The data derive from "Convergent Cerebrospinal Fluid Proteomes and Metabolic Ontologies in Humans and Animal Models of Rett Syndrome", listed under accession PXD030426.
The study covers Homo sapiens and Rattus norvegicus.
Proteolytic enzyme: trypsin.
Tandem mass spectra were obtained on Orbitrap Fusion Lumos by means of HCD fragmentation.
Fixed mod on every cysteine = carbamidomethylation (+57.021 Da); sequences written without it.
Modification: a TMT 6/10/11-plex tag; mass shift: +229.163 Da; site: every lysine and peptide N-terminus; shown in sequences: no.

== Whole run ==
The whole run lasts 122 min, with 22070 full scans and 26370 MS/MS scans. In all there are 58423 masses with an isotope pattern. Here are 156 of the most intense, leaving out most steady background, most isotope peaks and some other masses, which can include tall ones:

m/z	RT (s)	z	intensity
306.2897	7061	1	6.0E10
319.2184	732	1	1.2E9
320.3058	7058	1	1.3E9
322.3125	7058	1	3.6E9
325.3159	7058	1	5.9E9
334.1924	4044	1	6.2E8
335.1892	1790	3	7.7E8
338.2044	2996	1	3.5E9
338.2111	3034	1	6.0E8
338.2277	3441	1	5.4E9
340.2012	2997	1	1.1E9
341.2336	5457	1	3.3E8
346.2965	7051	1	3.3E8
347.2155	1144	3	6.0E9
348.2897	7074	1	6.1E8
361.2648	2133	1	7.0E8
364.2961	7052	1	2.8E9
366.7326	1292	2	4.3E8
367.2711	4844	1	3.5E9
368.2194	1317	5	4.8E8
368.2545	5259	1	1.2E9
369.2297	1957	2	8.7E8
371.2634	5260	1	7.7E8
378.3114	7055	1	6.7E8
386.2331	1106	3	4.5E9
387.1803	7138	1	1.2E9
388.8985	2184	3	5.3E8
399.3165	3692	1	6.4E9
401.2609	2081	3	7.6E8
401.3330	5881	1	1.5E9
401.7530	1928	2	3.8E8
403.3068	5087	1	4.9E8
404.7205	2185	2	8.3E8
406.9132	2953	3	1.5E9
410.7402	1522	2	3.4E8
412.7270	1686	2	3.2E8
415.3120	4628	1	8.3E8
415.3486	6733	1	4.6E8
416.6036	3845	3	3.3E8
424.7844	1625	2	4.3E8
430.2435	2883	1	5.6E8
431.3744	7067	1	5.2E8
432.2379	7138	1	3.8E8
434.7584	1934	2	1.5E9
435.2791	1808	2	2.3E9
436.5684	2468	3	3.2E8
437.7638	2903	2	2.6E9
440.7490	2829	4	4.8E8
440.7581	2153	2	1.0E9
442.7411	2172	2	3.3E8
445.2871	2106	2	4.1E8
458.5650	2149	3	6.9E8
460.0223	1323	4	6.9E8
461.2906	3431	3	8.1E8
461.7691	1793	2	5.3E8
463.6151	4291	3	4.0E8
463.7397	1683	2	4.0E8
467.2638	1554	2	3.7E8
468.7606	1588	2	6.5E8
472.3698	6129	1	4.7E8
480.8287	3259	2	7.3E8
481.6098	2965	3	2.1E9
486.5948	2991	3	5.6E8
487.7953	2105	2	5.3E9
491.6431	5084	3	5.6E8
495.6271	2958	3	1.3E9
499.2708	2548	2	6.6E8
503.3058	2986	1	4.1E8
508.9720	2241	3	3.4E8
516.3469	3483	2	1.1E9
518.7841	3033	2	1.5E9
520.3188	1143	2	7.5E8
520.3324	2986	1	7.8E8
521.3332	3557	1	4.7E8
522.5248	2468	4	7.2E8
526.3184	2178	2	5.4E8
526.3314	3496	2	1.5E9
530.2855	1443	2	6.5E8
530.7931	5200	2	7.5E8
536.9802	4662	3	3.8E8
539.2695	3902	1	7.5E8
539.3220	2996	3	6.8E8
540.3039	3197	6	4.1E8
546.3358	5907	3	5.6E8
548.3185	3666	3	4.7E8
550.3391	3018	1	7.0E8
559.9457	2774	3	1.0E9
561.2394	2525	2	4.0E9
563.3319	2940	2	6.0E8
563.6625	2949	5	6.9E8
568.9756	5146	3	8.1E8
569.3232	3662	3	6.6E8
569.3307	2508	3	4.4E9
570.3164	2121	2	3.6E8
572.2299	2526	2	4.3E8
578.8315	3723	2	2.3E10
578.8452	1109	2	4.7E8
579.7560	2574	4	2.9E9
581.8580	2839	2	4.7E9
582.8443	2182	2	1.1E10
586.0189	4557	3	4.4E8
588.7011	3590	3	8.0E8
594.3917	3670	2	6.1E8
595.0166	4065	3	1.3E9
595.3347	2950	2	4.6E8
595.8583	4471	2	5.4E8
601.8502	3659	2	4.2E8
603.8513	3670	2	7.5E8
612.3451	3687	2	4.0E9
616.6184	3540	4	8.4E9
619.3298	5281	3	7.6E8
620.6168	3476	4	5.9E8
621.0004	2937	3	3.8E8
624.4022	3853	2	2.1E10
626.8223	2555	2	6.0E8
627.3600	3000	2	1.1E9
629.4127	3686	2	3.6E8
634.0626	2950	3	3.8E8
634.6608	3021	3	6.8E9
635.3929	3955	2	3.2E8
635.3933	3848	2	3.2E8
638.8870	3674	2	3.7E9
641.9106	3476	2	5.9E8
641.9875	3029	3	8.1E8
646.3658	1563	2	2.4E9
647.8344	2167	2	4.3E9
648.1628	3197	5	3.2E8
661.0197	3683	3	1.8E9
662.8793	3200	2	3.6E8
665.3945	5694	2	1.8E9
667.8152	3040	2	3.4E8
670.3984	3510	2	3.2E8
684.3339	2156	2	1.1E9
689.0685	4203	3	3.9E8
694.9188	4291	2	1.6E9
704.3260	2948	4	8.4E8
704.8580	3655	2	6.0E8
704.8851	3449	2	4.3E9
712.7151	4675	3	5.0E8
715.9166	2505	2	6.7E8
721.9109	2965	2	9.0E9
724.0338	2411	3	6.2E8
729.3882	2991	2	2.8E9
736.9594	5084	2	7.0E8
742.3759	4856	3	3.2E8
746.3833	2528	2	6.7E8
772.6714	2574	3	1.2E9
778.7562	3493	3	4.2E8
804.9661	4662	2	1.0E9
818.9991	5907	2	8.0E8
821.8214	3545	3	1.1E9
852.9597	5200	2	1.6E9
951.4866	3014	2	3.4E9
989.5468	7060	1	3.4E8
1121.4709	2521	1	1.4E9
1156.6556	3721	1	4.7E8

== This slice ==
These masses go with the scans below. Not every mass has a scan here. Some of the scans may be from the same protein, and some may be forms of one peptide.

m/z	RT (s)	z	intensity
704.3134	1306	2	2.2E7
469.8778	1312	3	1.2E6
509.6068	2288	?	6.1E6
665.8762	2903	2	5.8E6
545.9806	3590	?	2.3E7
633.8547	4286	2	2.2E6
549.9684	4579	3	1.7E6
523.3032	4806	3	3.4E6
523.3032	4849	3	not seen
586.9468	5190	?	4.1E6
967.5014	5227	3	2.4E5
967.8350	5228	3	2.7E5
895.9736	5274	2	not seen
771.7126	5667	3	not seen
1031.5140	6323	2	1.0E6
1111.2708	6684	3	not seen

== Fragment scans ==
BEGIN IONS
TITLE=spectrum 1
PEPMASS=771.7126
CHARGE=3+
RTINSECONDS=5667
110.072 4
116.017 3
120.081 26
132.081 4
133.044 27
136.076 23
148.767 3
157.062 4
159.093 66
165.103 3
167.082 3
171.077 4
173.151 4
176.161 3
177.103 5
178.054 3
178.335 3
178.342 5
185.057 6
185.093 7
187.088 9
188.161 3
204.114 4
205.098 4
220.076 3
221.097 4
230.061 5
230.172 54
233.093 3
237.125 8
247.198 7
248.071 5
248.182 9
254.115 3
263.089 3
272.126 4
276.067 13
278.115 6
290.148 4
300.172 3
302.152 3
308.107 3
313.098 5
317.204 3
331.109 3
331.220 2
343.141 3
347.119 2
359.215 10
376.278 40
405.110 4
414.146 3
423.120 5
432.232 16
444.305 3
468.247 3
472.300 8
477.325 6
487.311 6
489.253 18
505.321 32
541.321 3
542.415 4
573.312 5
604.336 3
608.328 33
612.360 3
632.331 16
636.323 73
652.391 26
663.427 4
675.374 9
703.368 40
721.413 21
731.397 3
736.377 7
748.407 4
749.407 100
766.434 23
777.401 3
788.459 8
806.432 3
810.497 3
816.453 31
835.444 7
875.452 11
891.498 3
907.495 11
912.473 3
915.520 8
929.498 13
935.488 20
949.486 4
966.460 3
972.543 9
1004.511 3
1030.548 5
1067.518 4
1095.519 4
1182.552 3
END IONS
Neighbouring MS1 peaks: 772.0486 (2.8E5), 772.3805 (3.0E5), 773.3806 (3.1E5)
Proposed peptide: SDGFLWCSTTYNFEK 0.99
Identified fragments: [(376.278, "y1"), (505.321, "y2"), (652.391, "y3"), (766.434, "y4"), (929.498, "y5"), (1030.548, "y6"), (317.204, "b1"), (432.232, "b2"), (489.253, "b3"), (636.323, "b4"), (749.407, "b5"), (935.488, "b6"), (1095.519, "b7"), (1182.552, "b8"), (487.311, "y2-H2O"), (912.473, "y5-NH3"), (731.397, "b5-H2O"), (608.328, "a4"), (721.413, "a5"), (907.495, "a6"), (1067.518, "a7"), (177.103, "int(GF-CO)"), (205.098, "int(GF)"), (220.076, "int(CS-CO)"), (230.061, "int(CS-H2O)"), (248.071, "int(CS)"), (278.115, "int(YN)"), (300.172, "int(LW)"), (347.119, "int(WC)"), (120.081, "F immonium"), (133.044, "C(cam) immonium"), (136.076, "Y immonium"), (159.093, "W immonium"), (230.172, "tag ion")]

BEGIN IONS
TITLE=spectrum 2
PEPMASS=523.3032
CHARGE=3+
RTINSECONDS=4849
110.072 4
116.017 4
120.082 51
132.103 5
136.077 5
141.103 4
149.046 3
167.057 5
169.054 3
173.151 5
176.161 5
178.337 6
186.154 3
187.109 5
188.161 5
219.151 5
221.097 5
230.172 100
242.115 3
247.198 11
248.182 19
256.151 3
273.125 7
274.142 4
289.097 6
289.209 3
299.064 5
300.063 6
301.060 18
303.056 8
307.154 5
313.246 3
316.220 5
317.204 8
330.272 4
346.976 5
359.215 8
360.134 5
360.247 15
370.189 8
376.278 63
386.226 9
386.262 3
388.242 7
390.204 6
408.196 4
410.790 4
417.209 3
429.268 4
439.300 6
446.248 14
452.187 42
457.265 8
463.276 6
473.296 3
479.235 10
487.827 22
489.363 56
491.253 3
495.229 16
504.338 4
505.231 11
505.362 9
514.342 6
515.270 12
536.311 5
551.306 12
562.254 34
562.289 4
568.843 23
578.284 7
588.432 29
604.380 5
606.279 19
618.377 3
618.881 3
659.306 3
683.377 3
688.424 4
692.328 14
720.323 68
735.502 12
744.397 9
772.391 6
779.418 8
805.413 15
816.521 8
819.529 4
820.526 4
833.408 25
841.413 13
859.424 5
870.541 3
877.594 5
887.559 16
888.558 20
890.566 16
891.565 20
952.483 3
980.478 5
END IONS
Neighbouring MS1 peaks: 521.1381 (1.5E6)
Proposed peptide: ESCNLFVLK 0.99
Identified fragments: [(376.278, "y1"), (489.363, "y2"), (588.432, "y3"), (735.502, "y4"), (359.215, "b1"), (446.248, "b2"), (606.279, "b3"), (720.323, "b4"), (833.408, "b5"), (980.478, "b6"), (578.284, "a3"), (692.328, "a4"), (805.413, "a5"), (952.483, "a6"), (120.082, "F immonium"), (230.172, "tag ion")]

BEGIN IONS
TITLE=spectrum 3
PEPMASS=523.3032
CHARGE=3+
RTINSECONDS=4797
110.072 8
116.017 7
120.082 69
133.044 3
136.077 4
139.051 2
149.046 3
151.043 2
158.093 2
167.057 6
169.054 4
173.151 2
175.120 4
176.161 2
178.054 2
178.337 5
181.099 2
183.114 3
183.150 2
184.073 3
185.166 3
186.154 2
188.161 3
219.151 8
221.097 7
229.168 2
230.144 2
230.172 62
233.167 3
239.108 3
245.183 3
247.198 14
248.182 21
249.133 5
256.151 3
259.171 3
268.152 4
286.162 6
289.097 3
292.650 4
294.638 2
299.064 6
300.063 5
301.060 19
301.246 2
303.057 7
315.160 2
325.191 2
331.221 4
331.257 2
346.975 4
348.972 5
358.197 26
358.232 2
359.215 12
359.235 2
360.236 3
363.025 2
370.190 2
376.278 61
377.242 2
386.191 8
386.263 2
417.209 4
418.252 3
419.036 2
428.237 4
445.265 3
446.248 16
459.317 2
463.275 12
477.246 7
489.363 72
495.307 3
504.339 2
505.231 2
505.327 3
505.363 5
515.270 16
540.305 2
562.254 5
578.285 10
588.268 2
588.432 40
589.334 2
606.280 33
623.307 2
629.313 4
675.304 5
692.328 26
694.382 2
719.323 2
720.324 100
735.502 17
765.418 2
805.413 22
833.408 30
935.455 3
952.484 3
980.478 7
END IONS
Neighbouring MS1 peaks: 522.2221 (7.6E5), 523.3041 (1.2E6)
Same precursor as scan 2. Shared peaks include scan 2's b3, b4, b5, b6, y1, y2, y3 and y4.
Proposed peptide: ESCNLFVLK 0.99
Identified fragments: [(376.278, "y1"), (489.363, "y2"), (245.183, "y2^2+"), (588.432, "y3"), (735.502, "y4"), (359.215, "b1"), (446.248, "b2"), (606.280, "b3"), (720.324, "b4"), (833.408, "b5"), (980.478, "b6"), (428.237, "b2-H2O"), (588.268, "b3-H2O"), (331.221, "a1"), (418.252, "a2"), (578.285, "a3"), (692.328, "a4"), (805.413, "a5"), (952.484, "a6"), (120.082, "F immonium"), (133.044, "C(cam) immonium"), (230.172, "tag ion")]

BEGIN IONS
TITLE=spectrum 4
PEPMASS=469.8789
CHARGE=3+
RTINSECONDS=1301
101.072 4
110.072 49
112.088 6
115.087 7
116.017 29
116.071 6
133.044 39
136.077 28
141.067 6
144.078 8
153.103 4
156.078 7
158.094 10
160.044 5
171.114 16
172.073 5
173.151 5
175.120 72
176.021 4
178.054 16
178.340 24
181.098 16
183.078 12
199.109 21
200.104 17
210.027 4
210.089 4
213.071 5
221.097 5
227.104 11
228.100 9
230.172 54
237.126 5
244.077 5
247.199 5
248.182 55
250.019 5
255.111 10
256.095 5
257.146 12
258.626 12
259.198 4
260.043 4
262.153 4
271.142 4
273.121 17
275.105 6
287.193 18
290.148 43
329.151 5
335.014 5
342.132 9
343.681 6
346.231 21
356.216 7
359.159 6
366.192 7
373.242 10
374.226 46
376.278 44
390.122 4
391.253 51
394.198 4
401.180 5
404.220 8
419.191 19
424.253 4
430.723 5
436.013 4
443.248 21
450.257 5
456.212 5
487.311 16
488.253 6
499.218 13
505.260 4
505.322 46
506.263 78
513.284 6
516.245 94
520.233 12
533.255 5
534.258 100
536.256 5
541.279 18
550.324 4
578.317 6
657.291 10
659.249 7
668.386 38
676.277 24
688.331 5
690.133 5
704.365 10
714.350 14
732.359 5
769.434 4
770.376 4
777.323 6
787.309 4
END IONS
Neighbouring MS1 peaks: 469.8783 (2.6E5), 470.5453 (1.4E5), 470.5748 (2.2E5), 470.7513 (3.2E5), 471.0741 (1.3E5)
Proposed peptide: GSCPTCPEDR 0.99
Identified fragments: [(175.120, "y1"), (290.148, "y2"), (419.191, "y3"), (516.245, "y4"), (258.626, "y4^2+"), (676.277, "y5"), (777.323, "y6"), (287.193, "b1"), (374.226, "b2"), (534.258, "b3"), (732.359, "b5"), (158.094, "y1-NH3"), (273.121, "y2-NH3"), (401.180, "y3-H2O"), (499.218, "y4-NH3"), (659.249, "y5-NH3"), (356.216, "b2-H2O"), (714.350, "b5-H2O"), (259.198, "a1"), (346.231, "a2"), (506.263, "a3"), (704.365, "a5"), (342.132, "int(PED)"), (112.088, "R-NH3 immonium"), (133.044, "C(cam) immonium"), (230.172, "tag ion")]

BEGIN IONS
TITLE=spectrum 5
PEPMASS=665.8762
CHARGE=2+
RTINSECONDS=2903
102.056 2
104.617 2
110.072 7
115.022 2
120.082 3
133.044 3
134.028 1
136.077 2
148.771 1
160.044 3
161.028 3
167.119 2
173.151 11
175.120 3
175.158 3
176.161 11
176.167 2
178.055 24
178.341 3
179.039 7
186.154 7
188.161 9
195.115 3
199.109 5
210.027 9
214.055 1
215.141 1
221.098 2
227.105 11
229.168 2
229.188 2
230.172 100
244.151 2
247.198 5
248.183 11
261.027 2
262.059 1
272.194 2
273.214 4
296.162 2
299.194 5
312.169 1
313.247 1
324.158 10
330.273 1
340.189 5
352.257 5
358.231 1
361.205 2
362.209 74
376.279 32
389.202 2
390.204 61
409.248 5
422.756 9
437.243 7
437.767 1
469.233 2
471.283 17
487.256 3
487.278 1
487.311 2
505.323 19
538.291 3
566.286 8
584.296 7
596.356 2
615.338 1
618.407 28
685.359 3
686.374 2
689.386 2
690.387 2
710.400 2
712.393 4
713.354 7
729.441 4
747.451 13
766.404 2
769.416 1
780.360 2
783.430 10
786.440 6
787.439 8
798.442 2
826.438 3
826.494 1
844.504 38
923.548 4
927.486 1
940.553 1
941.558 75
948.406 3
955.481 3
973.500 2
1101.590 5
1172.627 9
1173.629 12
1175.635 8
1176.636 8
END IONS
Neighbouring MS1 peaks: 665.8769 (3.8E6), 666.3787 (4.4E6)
Proposed peptide: CPPELEK 0.99
Identified fragments: [(376.279, "y1"), (505.323, "y2"), (618.407, "y3"), (747.451, "y4"), (844.504, "y5"), (422.756, "y5^2+"), (941.558, "y6"), (471.283, "y6^2+"), (390.204, "b1"), (487.256, "b2"), (713.354, "b4"), (826.438, "b5"), (955.481, "b6"), (487.311, "y2-H2O"), (729.441, "y4-H2O"), (826.494, "y5-H2O"), (923.548, "y6-H2O"), (362.209, "a1"), (685.359, "a4"), (798.442, "a5"), (927.486, "a6"), (167.119, "int(PP-CO)"), (195.115, "int(PP)"), (199.109, "int(PE-CO)"), (227.105, "int(PE)"), (324.158, "int(PPE)"), (340.189, "int(PEL)"), (437.243, "int(PPEL)"), (469.233, "int(PELE)"), (566.286, "int(PPELE)"), (102.056, "E immonium"), (133.044, "C(cam) immonium"), (230.172, "tag ion")]

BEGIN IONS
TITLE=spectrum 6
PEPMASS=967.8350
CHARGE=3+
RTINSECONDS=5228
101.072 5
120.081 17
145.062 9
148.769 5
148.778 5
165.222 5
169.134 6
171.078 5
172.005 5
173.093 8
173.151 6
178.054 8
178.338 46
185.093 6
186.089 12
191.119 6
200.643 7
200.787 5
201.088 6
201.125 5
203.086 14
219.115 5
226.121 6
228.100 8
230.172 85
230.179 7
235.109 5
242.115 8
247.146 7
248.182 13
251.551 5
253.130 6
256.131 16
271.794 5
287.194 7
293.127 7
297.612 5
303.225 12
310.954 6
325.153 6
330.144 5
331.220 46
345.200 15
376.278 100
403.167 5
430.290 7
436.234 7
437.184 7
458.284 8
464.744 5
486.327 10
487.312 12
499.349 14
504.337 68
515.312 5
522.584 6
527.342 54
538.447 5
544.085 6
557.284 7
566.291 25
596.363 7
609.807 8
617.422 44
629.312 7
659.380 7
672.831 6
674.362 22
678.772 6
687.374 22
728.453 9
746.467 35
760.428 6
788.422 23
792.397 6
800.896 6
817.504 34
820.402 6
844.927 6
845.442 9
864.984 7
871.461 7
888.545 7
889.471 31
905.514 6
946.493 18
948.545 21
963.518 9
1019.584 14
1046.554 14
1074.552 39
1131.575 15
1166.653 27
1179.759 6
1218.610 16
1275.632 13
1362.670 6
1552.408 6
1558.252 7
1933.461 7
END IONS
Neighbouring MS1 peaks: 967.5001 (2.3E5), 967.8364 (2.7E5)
Proposed peptide: TPVCTTGQGSGSTATVFAMAELQK via the M+1 peak 0.99
Identified fragments: [(376.278, "y1"), (504.337, "y2"), (617.422, "y3"), (746.467, "y4"), (817.504, "y5"), (948.545, "y6"), (1019.584, "y7"), (1166.653, "y8"), (331.220, "b1"), (527.342, "b3"), (687.374, "b4"), (788.422, "b5"), (889.471, "b6"), (946.493, "b7"), (1074.552, "b8"), (1131.575, "b9"), (1218.610, "b10"), (1275.632, "b11"), (1362.670, "b12"), (486.327, "y2-H2O"), (487.312, "y2-NH3"), (728.453, "y4-H2O"), (871.461, "b6-H2O"), (303.225, "a1"), (499.349, "a3"), (659.380, "a4"), (760.428, "a5"), (1046.554, "a8"), (145.062, "int(GS)"), (173.093, "int(TA)"), (186.089, "int(GQ)"), (191.119, "int(FA-CO)"), (201.088, "int(AE)"), (201.125, "int(TV)"), (203.086, "int(AM)"), (219.115, "int(FA)"), (247.146, "int(VF)"), (330.144, "int(GQGS)"), (403.167, "int(AMAE)"), (101.072, "Q immonium"), (120.081, "F immonium"), (230.172, "tag ion")]

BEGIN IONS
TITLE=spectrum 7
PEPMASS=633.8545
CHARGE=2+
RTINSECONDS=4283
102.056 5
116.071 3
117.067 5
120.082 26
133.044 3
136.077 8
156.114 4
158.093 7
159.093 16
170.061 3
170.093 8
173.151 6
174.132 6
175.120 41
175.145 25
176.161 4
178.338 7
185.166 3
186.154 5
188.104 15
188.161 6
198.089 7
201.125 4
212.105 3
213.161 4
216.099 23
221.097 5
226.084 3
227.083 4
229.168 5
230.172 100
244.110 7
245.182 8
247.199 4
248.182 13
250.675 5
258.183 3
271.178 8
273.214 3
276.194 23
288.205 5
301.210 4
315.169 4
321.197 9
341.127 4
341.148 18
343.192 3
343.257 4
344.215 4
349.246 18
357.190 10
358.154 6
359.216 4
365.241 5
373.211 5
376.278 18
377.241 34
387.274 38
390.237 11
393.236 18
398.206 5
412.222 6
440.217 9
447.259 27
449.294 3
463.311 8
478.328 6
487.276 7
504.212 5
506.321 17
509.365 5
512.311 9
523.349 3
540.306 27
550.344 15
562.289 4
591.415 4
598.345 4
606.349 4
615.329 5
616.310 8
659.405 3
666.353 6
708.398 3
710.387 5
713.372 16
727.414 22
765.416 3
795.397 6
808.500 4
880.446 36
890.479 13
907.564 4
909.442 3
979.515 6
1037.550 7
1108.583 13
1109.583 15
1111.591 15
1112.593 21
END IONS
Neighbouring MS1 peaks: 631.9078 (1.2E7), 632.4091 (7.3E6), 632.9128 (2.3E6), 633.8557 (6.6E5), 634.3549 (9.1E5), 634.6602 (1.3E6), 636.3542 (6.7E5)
Proposed peptide: FYPAGDVLR 0.99
Identified fragments: [(175.120, "y1"), (288.205, "y2"), (387.274, "y3"), (727.414, "y7"), (890.479, "y8"), (377.241, "b1"), (540.306, "b2"), (708.398, "b4"), (765.416, "b5"), (880.446, "b6"), (979.515, "b7"), (158.093, "y1-NH3"), (271.178, "y2-NH3"), (710.387, "y7-NH3"), (349.246, "a1"), (512.311, "a2"), (341.148, "int(PAGD)"), (440.217, "int(PAGDV)"), (120.082, "F immonium"), (136.077, "Y immonium"), (230.172, "tag ion")]
Probable co-eluting peptide: YICENQDSISSK/3 at m/z 634.66, with y1 376.278, y2 463.311, b2 506.321, y3 550.344, b3 666.353, b4 795.397, b5 909.442

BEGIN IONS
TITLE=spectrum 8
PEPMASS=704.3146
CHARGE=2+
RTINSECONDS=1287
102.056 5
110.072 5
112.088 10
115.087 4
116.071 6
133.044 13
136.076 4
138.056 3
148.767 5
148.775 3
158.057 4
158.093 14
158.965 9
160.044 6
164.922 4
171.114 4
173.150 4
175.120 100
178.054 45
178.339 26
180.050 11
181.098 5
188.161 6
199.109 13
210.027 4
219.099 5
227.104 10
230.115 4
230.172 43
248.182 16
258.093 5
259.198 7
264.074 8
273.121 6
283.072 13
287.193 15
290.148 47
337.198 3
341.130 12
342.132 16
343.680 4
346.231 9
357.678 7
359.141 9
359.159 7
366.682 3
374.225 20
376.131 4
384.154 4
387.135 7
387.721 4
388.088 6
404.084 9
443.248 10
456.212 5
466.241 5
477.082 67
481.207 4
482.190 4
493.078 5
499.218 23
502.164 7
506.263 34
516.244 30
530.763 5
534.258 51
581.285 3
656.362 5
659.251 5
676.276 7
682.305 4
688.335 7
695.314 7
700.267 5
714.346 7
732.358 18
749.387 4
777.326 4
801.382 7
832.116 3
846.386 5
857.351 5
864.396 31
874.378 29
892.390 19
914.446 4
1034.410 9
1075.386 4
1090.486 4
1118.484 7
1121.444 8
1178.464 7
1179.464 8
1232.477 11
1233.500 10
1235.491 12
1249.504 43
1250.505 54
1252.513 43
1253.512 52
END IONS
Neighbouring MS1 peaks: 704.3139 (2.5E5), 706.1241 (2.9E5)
Same neutral mass as scan 4, at another charge and at about the same time. Shared peaks include that scan's b2, b3, b5, y1, y2, y4, y5 and y6.
Proposed peptide: GSCPTCPEDR 0.99
Identified fragments: [(175.120, "y1"), (290.148, "y2"), (516.244, "y4"), (676.276, "y5"), (777.326, "y6"), (874.378, "y7"), (1034.410, "y8"), (1121.444, "y9"), (287.193, "b1"), (374.225, "b2"), (534.258, "b3"), (732.358, "b5"), (892.390, "b6"), (1118.484, "b8"), (158.093, "y1-NH3"), (273.121, "y2-NH3"), (499.218, "y4-NH3"), (659.251, "y5-NH3"), (857.351, "y7-NH3"), (714.346, "b5-H2O"), (259.198, "a1"), (346.231, "a2"), (506.263, "a3"), (864.396, "a6"), (1090.486, "a8"), (695.314, "prec-H2O^2+"), (341.130, "int(CPT-H2O)"), (342.132, "int(PED)"), (359.141, "int(CPT)"), (387.135, "int(CPE)"), (502.164, "int(CPED)"), (700.267, "int(PTCPED)"), (102.056, "E immonium"), (112.088, "R-NH3 immonium"), (133.044, "C(cam) immonium"), (230.172, "tag ion")]

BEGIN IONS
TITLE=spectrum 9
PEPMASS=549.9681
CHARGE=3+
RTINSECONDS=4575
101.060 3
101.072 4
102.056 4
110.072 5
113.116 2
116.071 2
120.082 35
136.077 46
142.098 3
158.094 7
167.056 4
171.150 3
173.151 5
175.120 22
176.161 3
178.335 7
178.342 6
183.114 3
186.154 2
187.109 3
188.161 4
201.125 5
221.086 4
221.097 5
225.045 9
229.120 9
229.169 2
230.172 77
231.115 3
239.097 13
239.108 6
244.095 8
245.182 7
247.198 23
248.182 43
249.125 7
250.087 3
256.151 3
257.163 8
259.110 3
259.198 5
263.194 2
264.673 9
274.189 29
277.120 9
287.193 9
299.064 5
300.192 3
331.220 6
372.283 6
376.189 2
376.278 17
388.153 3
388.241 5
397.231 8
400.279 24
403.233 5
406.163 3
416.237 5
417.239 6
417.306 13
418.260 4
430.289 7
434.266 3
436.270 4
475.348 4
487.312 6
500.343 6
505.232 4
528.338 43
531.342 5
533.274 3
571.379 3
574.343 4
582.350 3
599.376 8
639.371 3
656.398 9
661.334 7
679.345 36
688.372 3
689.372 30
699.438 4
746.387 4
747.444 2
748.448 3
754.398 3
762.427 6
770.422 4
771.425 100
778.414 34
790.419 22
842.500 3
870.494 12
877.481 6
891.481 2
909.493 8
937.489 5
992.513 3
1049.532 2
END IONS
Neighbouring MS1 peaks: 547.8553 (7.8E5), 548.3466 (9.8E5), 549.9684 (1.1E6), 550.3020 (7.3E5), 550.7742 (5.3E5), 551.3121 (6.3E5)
Proposed peptide: GLQAGDVVEFEVR 0.99
Identified fragments: [(175.120, "y1"), (274.189, "y2"), (403.233, "y3"), (679.345, "y5"), (778.414, "y6"), (877.481, "y7"), (992.513, "y8"), (1049.532, "y9"), (287.193, "b1"), (400.279, "b2"), (528.338, "b3"), (599.376, "b4"), (656.398, "b5"), (771.425, "b6"), (870.494, "b7"), (158.094, "y1-NH3"), (257.163, "y2-NH3"), (533.274, "y4-NH3"), (661.334, "y5-H2O"), (582.350, "b4-NH3"), (639.371, "b5-NH3"), (754.398, "b6-NH3"), (259.198, "a1"), (372.283, "a2"), (500.343, "a3"), (571.379, "a4"), (842.500, "a7"), (201.125, "int(VE-CO)"), (229.120, "int(VE)"), (244.095, "int(AGD)"), (249.125, "int(EF-CO)"), (259.110, "int(EF-H2O)"), (277.120, "int(EF)"), (376.189, "int(VEF)"), (388.153, "int(EFE-H2O)"), (406.163, "int(EFE)"), (505.232, "int(VEFE)"), (101.072, "Q immonium"), (102.056, "E immonium"), (120.082, "F immonium"), (230.172, "tag ion")]

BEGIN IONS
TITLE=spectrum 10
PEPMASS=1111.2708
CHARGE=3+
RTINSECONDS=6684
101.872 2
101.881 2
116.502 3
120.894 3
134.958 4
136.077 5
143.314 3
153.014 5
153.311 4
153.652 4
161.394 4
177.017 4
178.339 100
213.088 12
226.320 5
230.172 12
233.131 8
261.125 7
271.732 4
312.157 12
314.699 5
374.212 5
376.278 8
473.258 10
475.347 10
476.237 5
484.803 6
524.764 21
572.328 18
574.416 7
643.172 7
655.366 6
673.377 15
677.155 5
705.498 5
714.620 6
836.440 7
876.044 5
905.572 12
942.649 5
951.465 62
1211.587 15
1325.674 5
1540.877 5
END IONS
Proposed peptide: NEVTYDPYLVLIPDVAAYCPAYVVK via the M+1 peak 0.90
Identified fragments: [(376.278, "y1"), (475.347, "y2"), (574.416, "y3"), (905.572, "y6"), (473.258, "b2"), (572.328, "b3"), (673.377, "b4"), (836.440, "b5"), (951.465, "b6"), (1211.587, "b8"), (655.366, "b4-H2O"), (312.157, "int(PDV)"), (374.212, "int(PYL)"), (136.077, "Y immonium"), (230.172, "tag ion")]

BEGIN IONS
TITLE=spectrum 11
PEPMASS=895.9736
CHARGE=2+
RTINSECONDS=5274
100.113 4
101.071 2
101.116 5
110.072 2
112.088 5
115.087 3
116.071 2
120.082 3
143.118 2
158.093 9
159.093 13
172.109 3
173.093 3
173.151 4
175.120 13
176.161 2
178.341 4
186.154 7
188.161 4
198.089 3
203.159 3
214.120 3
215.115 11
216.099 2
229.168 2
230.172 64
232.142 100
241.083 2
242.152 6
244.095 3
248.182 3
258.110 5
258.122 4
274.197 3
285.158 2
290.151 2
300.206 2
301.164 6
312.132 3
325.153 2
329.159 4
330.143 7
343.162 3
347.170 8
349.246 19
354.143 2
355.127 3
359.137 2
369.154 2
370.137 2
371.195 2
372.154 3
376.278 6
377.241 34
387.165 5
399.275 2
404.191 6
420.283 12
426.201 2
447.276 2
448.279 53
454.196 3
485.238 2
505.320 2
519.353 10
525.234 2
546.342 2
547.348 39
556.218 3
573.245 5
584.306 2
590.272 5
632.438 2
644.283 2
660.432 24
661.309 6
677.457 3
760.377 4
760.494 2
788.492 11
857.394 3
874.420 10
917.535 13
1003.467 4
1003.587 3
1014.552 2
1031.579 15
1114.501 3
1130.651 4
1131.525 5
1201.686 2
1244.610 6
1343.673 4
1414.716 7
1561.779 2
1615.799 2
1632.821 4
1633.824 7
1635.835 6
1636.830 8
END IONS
Proposed peptide: FAVLQENVAWGN(+0.98)GR 0.99
Identified fragments: [(175.120, "y1"), (232.142, "y2"), (347.170, "y3"), (404.191, "y4"), (590.272, "y5"), (661.309, "y6"), (760.377, "y7"), (874.420, "y8"), (1003.467, "y9"), (1131.525, "y10"), (1244.610, "y11"), (1343.673, "y12"), (1414.716, "y13"), (377.241, "b1"), (448.279, "b2"), (547.348, "b3"), (660.432, "b4"), (788.492, "b5"), (917.535, "b6"), (1031.579, "b7"), (1130.651, "b8"), (1201.686, "b9"), (158.093, "y1-NH3"), (215.115, "y2-NH3"), (329.159, "y3-H2O"), (330.143, "y3-NH3"), (387.165, "y4-NH3"), (573.245, "y5-NH3"), (644.283, "y6-NH3"), (857.394, "y8-NH3"), (1114.501, "y10-NH3"), (1014.552, "b7-NH3"), (349.246, "a1"), (420.283, "a2"), (519.353, "a3"), (632.438, "a4"), (760.494, "a5"), (1003.587, "a7"), (214.120, "int(NV)"), (216.099, "int(EN-CO)"), (242.152, "int(LQ)"), (244.095, "int(EN)"), (258.110, "int(QE)"), (285.158, "int(NVA)"), (325.153, "int(ENV-H2O)"), (343.162, "int(ENV)"), (354.143, "int(QEN-H2O)"), (359.137, "int(WGN(+0.98))"), (371.195, "int(LQE)"), (372.154, "int(QEN)"), (485.238, "int(LQEN)"), (101.071, "Q immonium"), (112.088, "R-NH3 immonium"), (120.082, "F immonium"), (159.093, "W immonium"), (230.172, "tag ion")]

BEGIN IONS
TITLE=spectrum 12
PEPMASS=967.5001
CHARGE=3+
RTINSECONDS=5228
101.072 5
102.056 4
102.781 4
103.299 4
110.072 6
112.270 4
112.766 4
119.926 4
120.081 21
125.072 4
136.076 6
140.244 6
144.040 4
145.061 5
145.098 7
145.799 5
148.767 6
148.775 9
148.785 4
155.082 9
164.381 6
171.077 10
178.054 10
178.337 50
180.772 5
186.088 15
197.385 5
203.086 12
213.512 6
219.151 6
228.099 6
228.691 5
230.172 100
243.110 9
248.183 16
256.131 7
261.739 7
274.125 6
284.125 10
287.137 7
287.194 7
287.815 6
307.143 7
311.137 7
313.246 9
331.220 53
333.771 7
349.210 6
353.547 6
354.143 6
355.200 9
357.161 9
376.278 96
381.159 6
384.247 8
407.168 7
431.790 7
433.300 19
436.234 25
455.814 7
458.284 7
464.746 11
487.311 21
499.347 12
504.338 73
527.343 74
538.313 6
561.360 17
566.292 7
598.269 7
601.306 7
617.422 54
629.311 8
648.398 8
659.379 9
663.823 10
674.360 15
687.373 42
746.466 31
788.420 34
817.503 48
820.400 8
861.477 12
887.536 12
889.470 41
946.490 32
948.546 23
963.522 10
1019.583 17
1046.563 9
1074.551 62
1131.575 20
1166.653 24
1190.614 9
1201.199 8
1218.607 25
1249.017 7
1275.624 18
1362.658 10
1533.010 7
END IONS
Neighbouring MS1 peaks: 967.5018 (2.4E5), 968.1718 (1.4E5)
Proposed peptide: TPVCTTGQGSGSTATVFAMAELQK 0.99
Identified fragments: [(376.278, "y1"), (504.338, "y2"), (617.422, "y3"), (746.466, "y4"), (817.503, "y5"), (948.546, "y6"), (1019.583, "y7"), (1166.653, "y8"), (331.220, "b1"), (527.343, "b3"), (687.373, "b4"), (788.420, "b5"), (889.470, "b6"), (946.490, "b7"), (1074.551, "b8"), (1131.575, "b9"), (1218.607, "b10"), (1275.624, "b11"), (1362.658, "b12"), (487.311, "y2-NH3"), (499.347, "a3"), (659.379, "a4"), (861.477, "a6"), (1046.563, "a8"), (1190.614, "a10"), (145.061, "int(GS)"), (186.088, "int(GQ)"), (203.086, "int(AM)"), (243.110, "int(GQG)"), (274.125, "int(AMA)"), (287.137, "int(TGQ)"), (357.161, "int(PVC)"), (101.072, "Q immonium"), (102.056, "E immonium"), (120.081, "F immonium"), (230.172, "tag ion")]

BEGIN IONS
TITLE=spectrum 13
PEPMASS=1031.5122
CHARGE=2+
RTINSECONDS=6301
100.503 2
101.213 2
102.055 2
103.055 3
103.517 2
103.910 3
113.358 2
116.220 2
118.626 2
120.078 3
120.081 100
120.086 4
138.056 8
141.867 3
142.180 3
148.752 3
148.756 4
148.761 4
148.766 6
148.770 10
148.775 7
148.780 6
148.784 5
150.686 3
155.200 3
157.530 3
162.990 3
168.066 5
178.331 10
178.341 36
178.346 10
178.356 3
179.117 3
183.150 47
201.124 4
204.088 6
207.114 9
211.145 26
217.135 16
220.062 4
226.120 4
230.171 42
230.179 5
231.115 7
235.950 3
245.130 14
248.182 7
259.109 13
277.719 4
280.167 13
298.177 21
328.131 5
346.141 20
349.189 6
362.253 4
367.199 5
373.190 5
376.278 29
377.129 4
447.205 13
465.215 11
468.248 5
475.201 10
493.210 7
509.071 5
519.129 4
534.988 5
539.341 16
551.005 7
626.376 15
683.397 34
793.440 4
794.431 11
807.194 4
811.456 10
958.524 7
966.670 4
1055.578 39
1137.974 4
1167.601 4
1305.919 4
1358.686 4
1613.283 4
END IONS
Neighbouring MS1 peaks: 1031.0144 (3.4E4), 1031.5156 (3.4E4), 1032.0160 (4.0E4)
Proposed peptide: no reliable match

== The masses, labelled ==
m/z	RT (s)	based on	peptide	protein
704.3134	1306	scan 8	GSCPTCPEDR	FCGBP
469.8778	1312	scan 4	GSCPTCPEDR	FCGBP
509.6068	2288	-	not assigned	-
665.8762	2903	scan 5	CPPELEK	FCGBP
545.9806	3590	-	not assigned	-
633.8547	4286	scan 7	FYPAGDVLR	FCGBP
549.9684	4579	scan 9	GLQAGDVVEFEVR	FCGBP
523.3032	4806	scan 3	ESCNLFVLK	MMP2
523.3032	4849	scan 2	ESCNLFVLK	MMP2
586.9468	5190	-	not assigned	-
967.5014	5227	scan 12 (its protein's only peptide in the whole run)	TPVCTTGQGSGSTATVFAMAELQK	MMRN2 (rests on one peptide)
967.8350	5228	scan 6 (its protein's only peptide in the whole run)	TPVCTTGQGSGSTATVFAMAELQK via the M+1 peak	MMRN2 (rests on one peptide)
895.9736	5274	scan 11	FAVLQENVAWGN(+0.98)GR	FCGBP
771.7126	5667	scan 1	SDGFLWCSTTYNFEK	MMP2
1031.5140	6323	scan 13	not assigned	-
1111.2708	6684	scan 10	NEVTYDPYLVLIPDVAAYCPAYVVK via the M+1 peak	FCGBP

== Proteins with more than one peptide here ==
- Scans 1, 2 and 3: 2 peptides of 72 kDa type IV collagenase (MMP2, P08253, Homo sapiens). These scans cover residues 63-71 and 253-267 of its 660 residues.
- Scans 4, 5, 7, 8, 9, 10 and 11: 6 peptides of IgGFc-binding protein (FCGBP, Q9Y6R7, Homo sapiens). These scans cover residues 184-192, 288-300, 325-349, 1291-1304, 1447-1453 and 1859-1868 of its 5405 residues.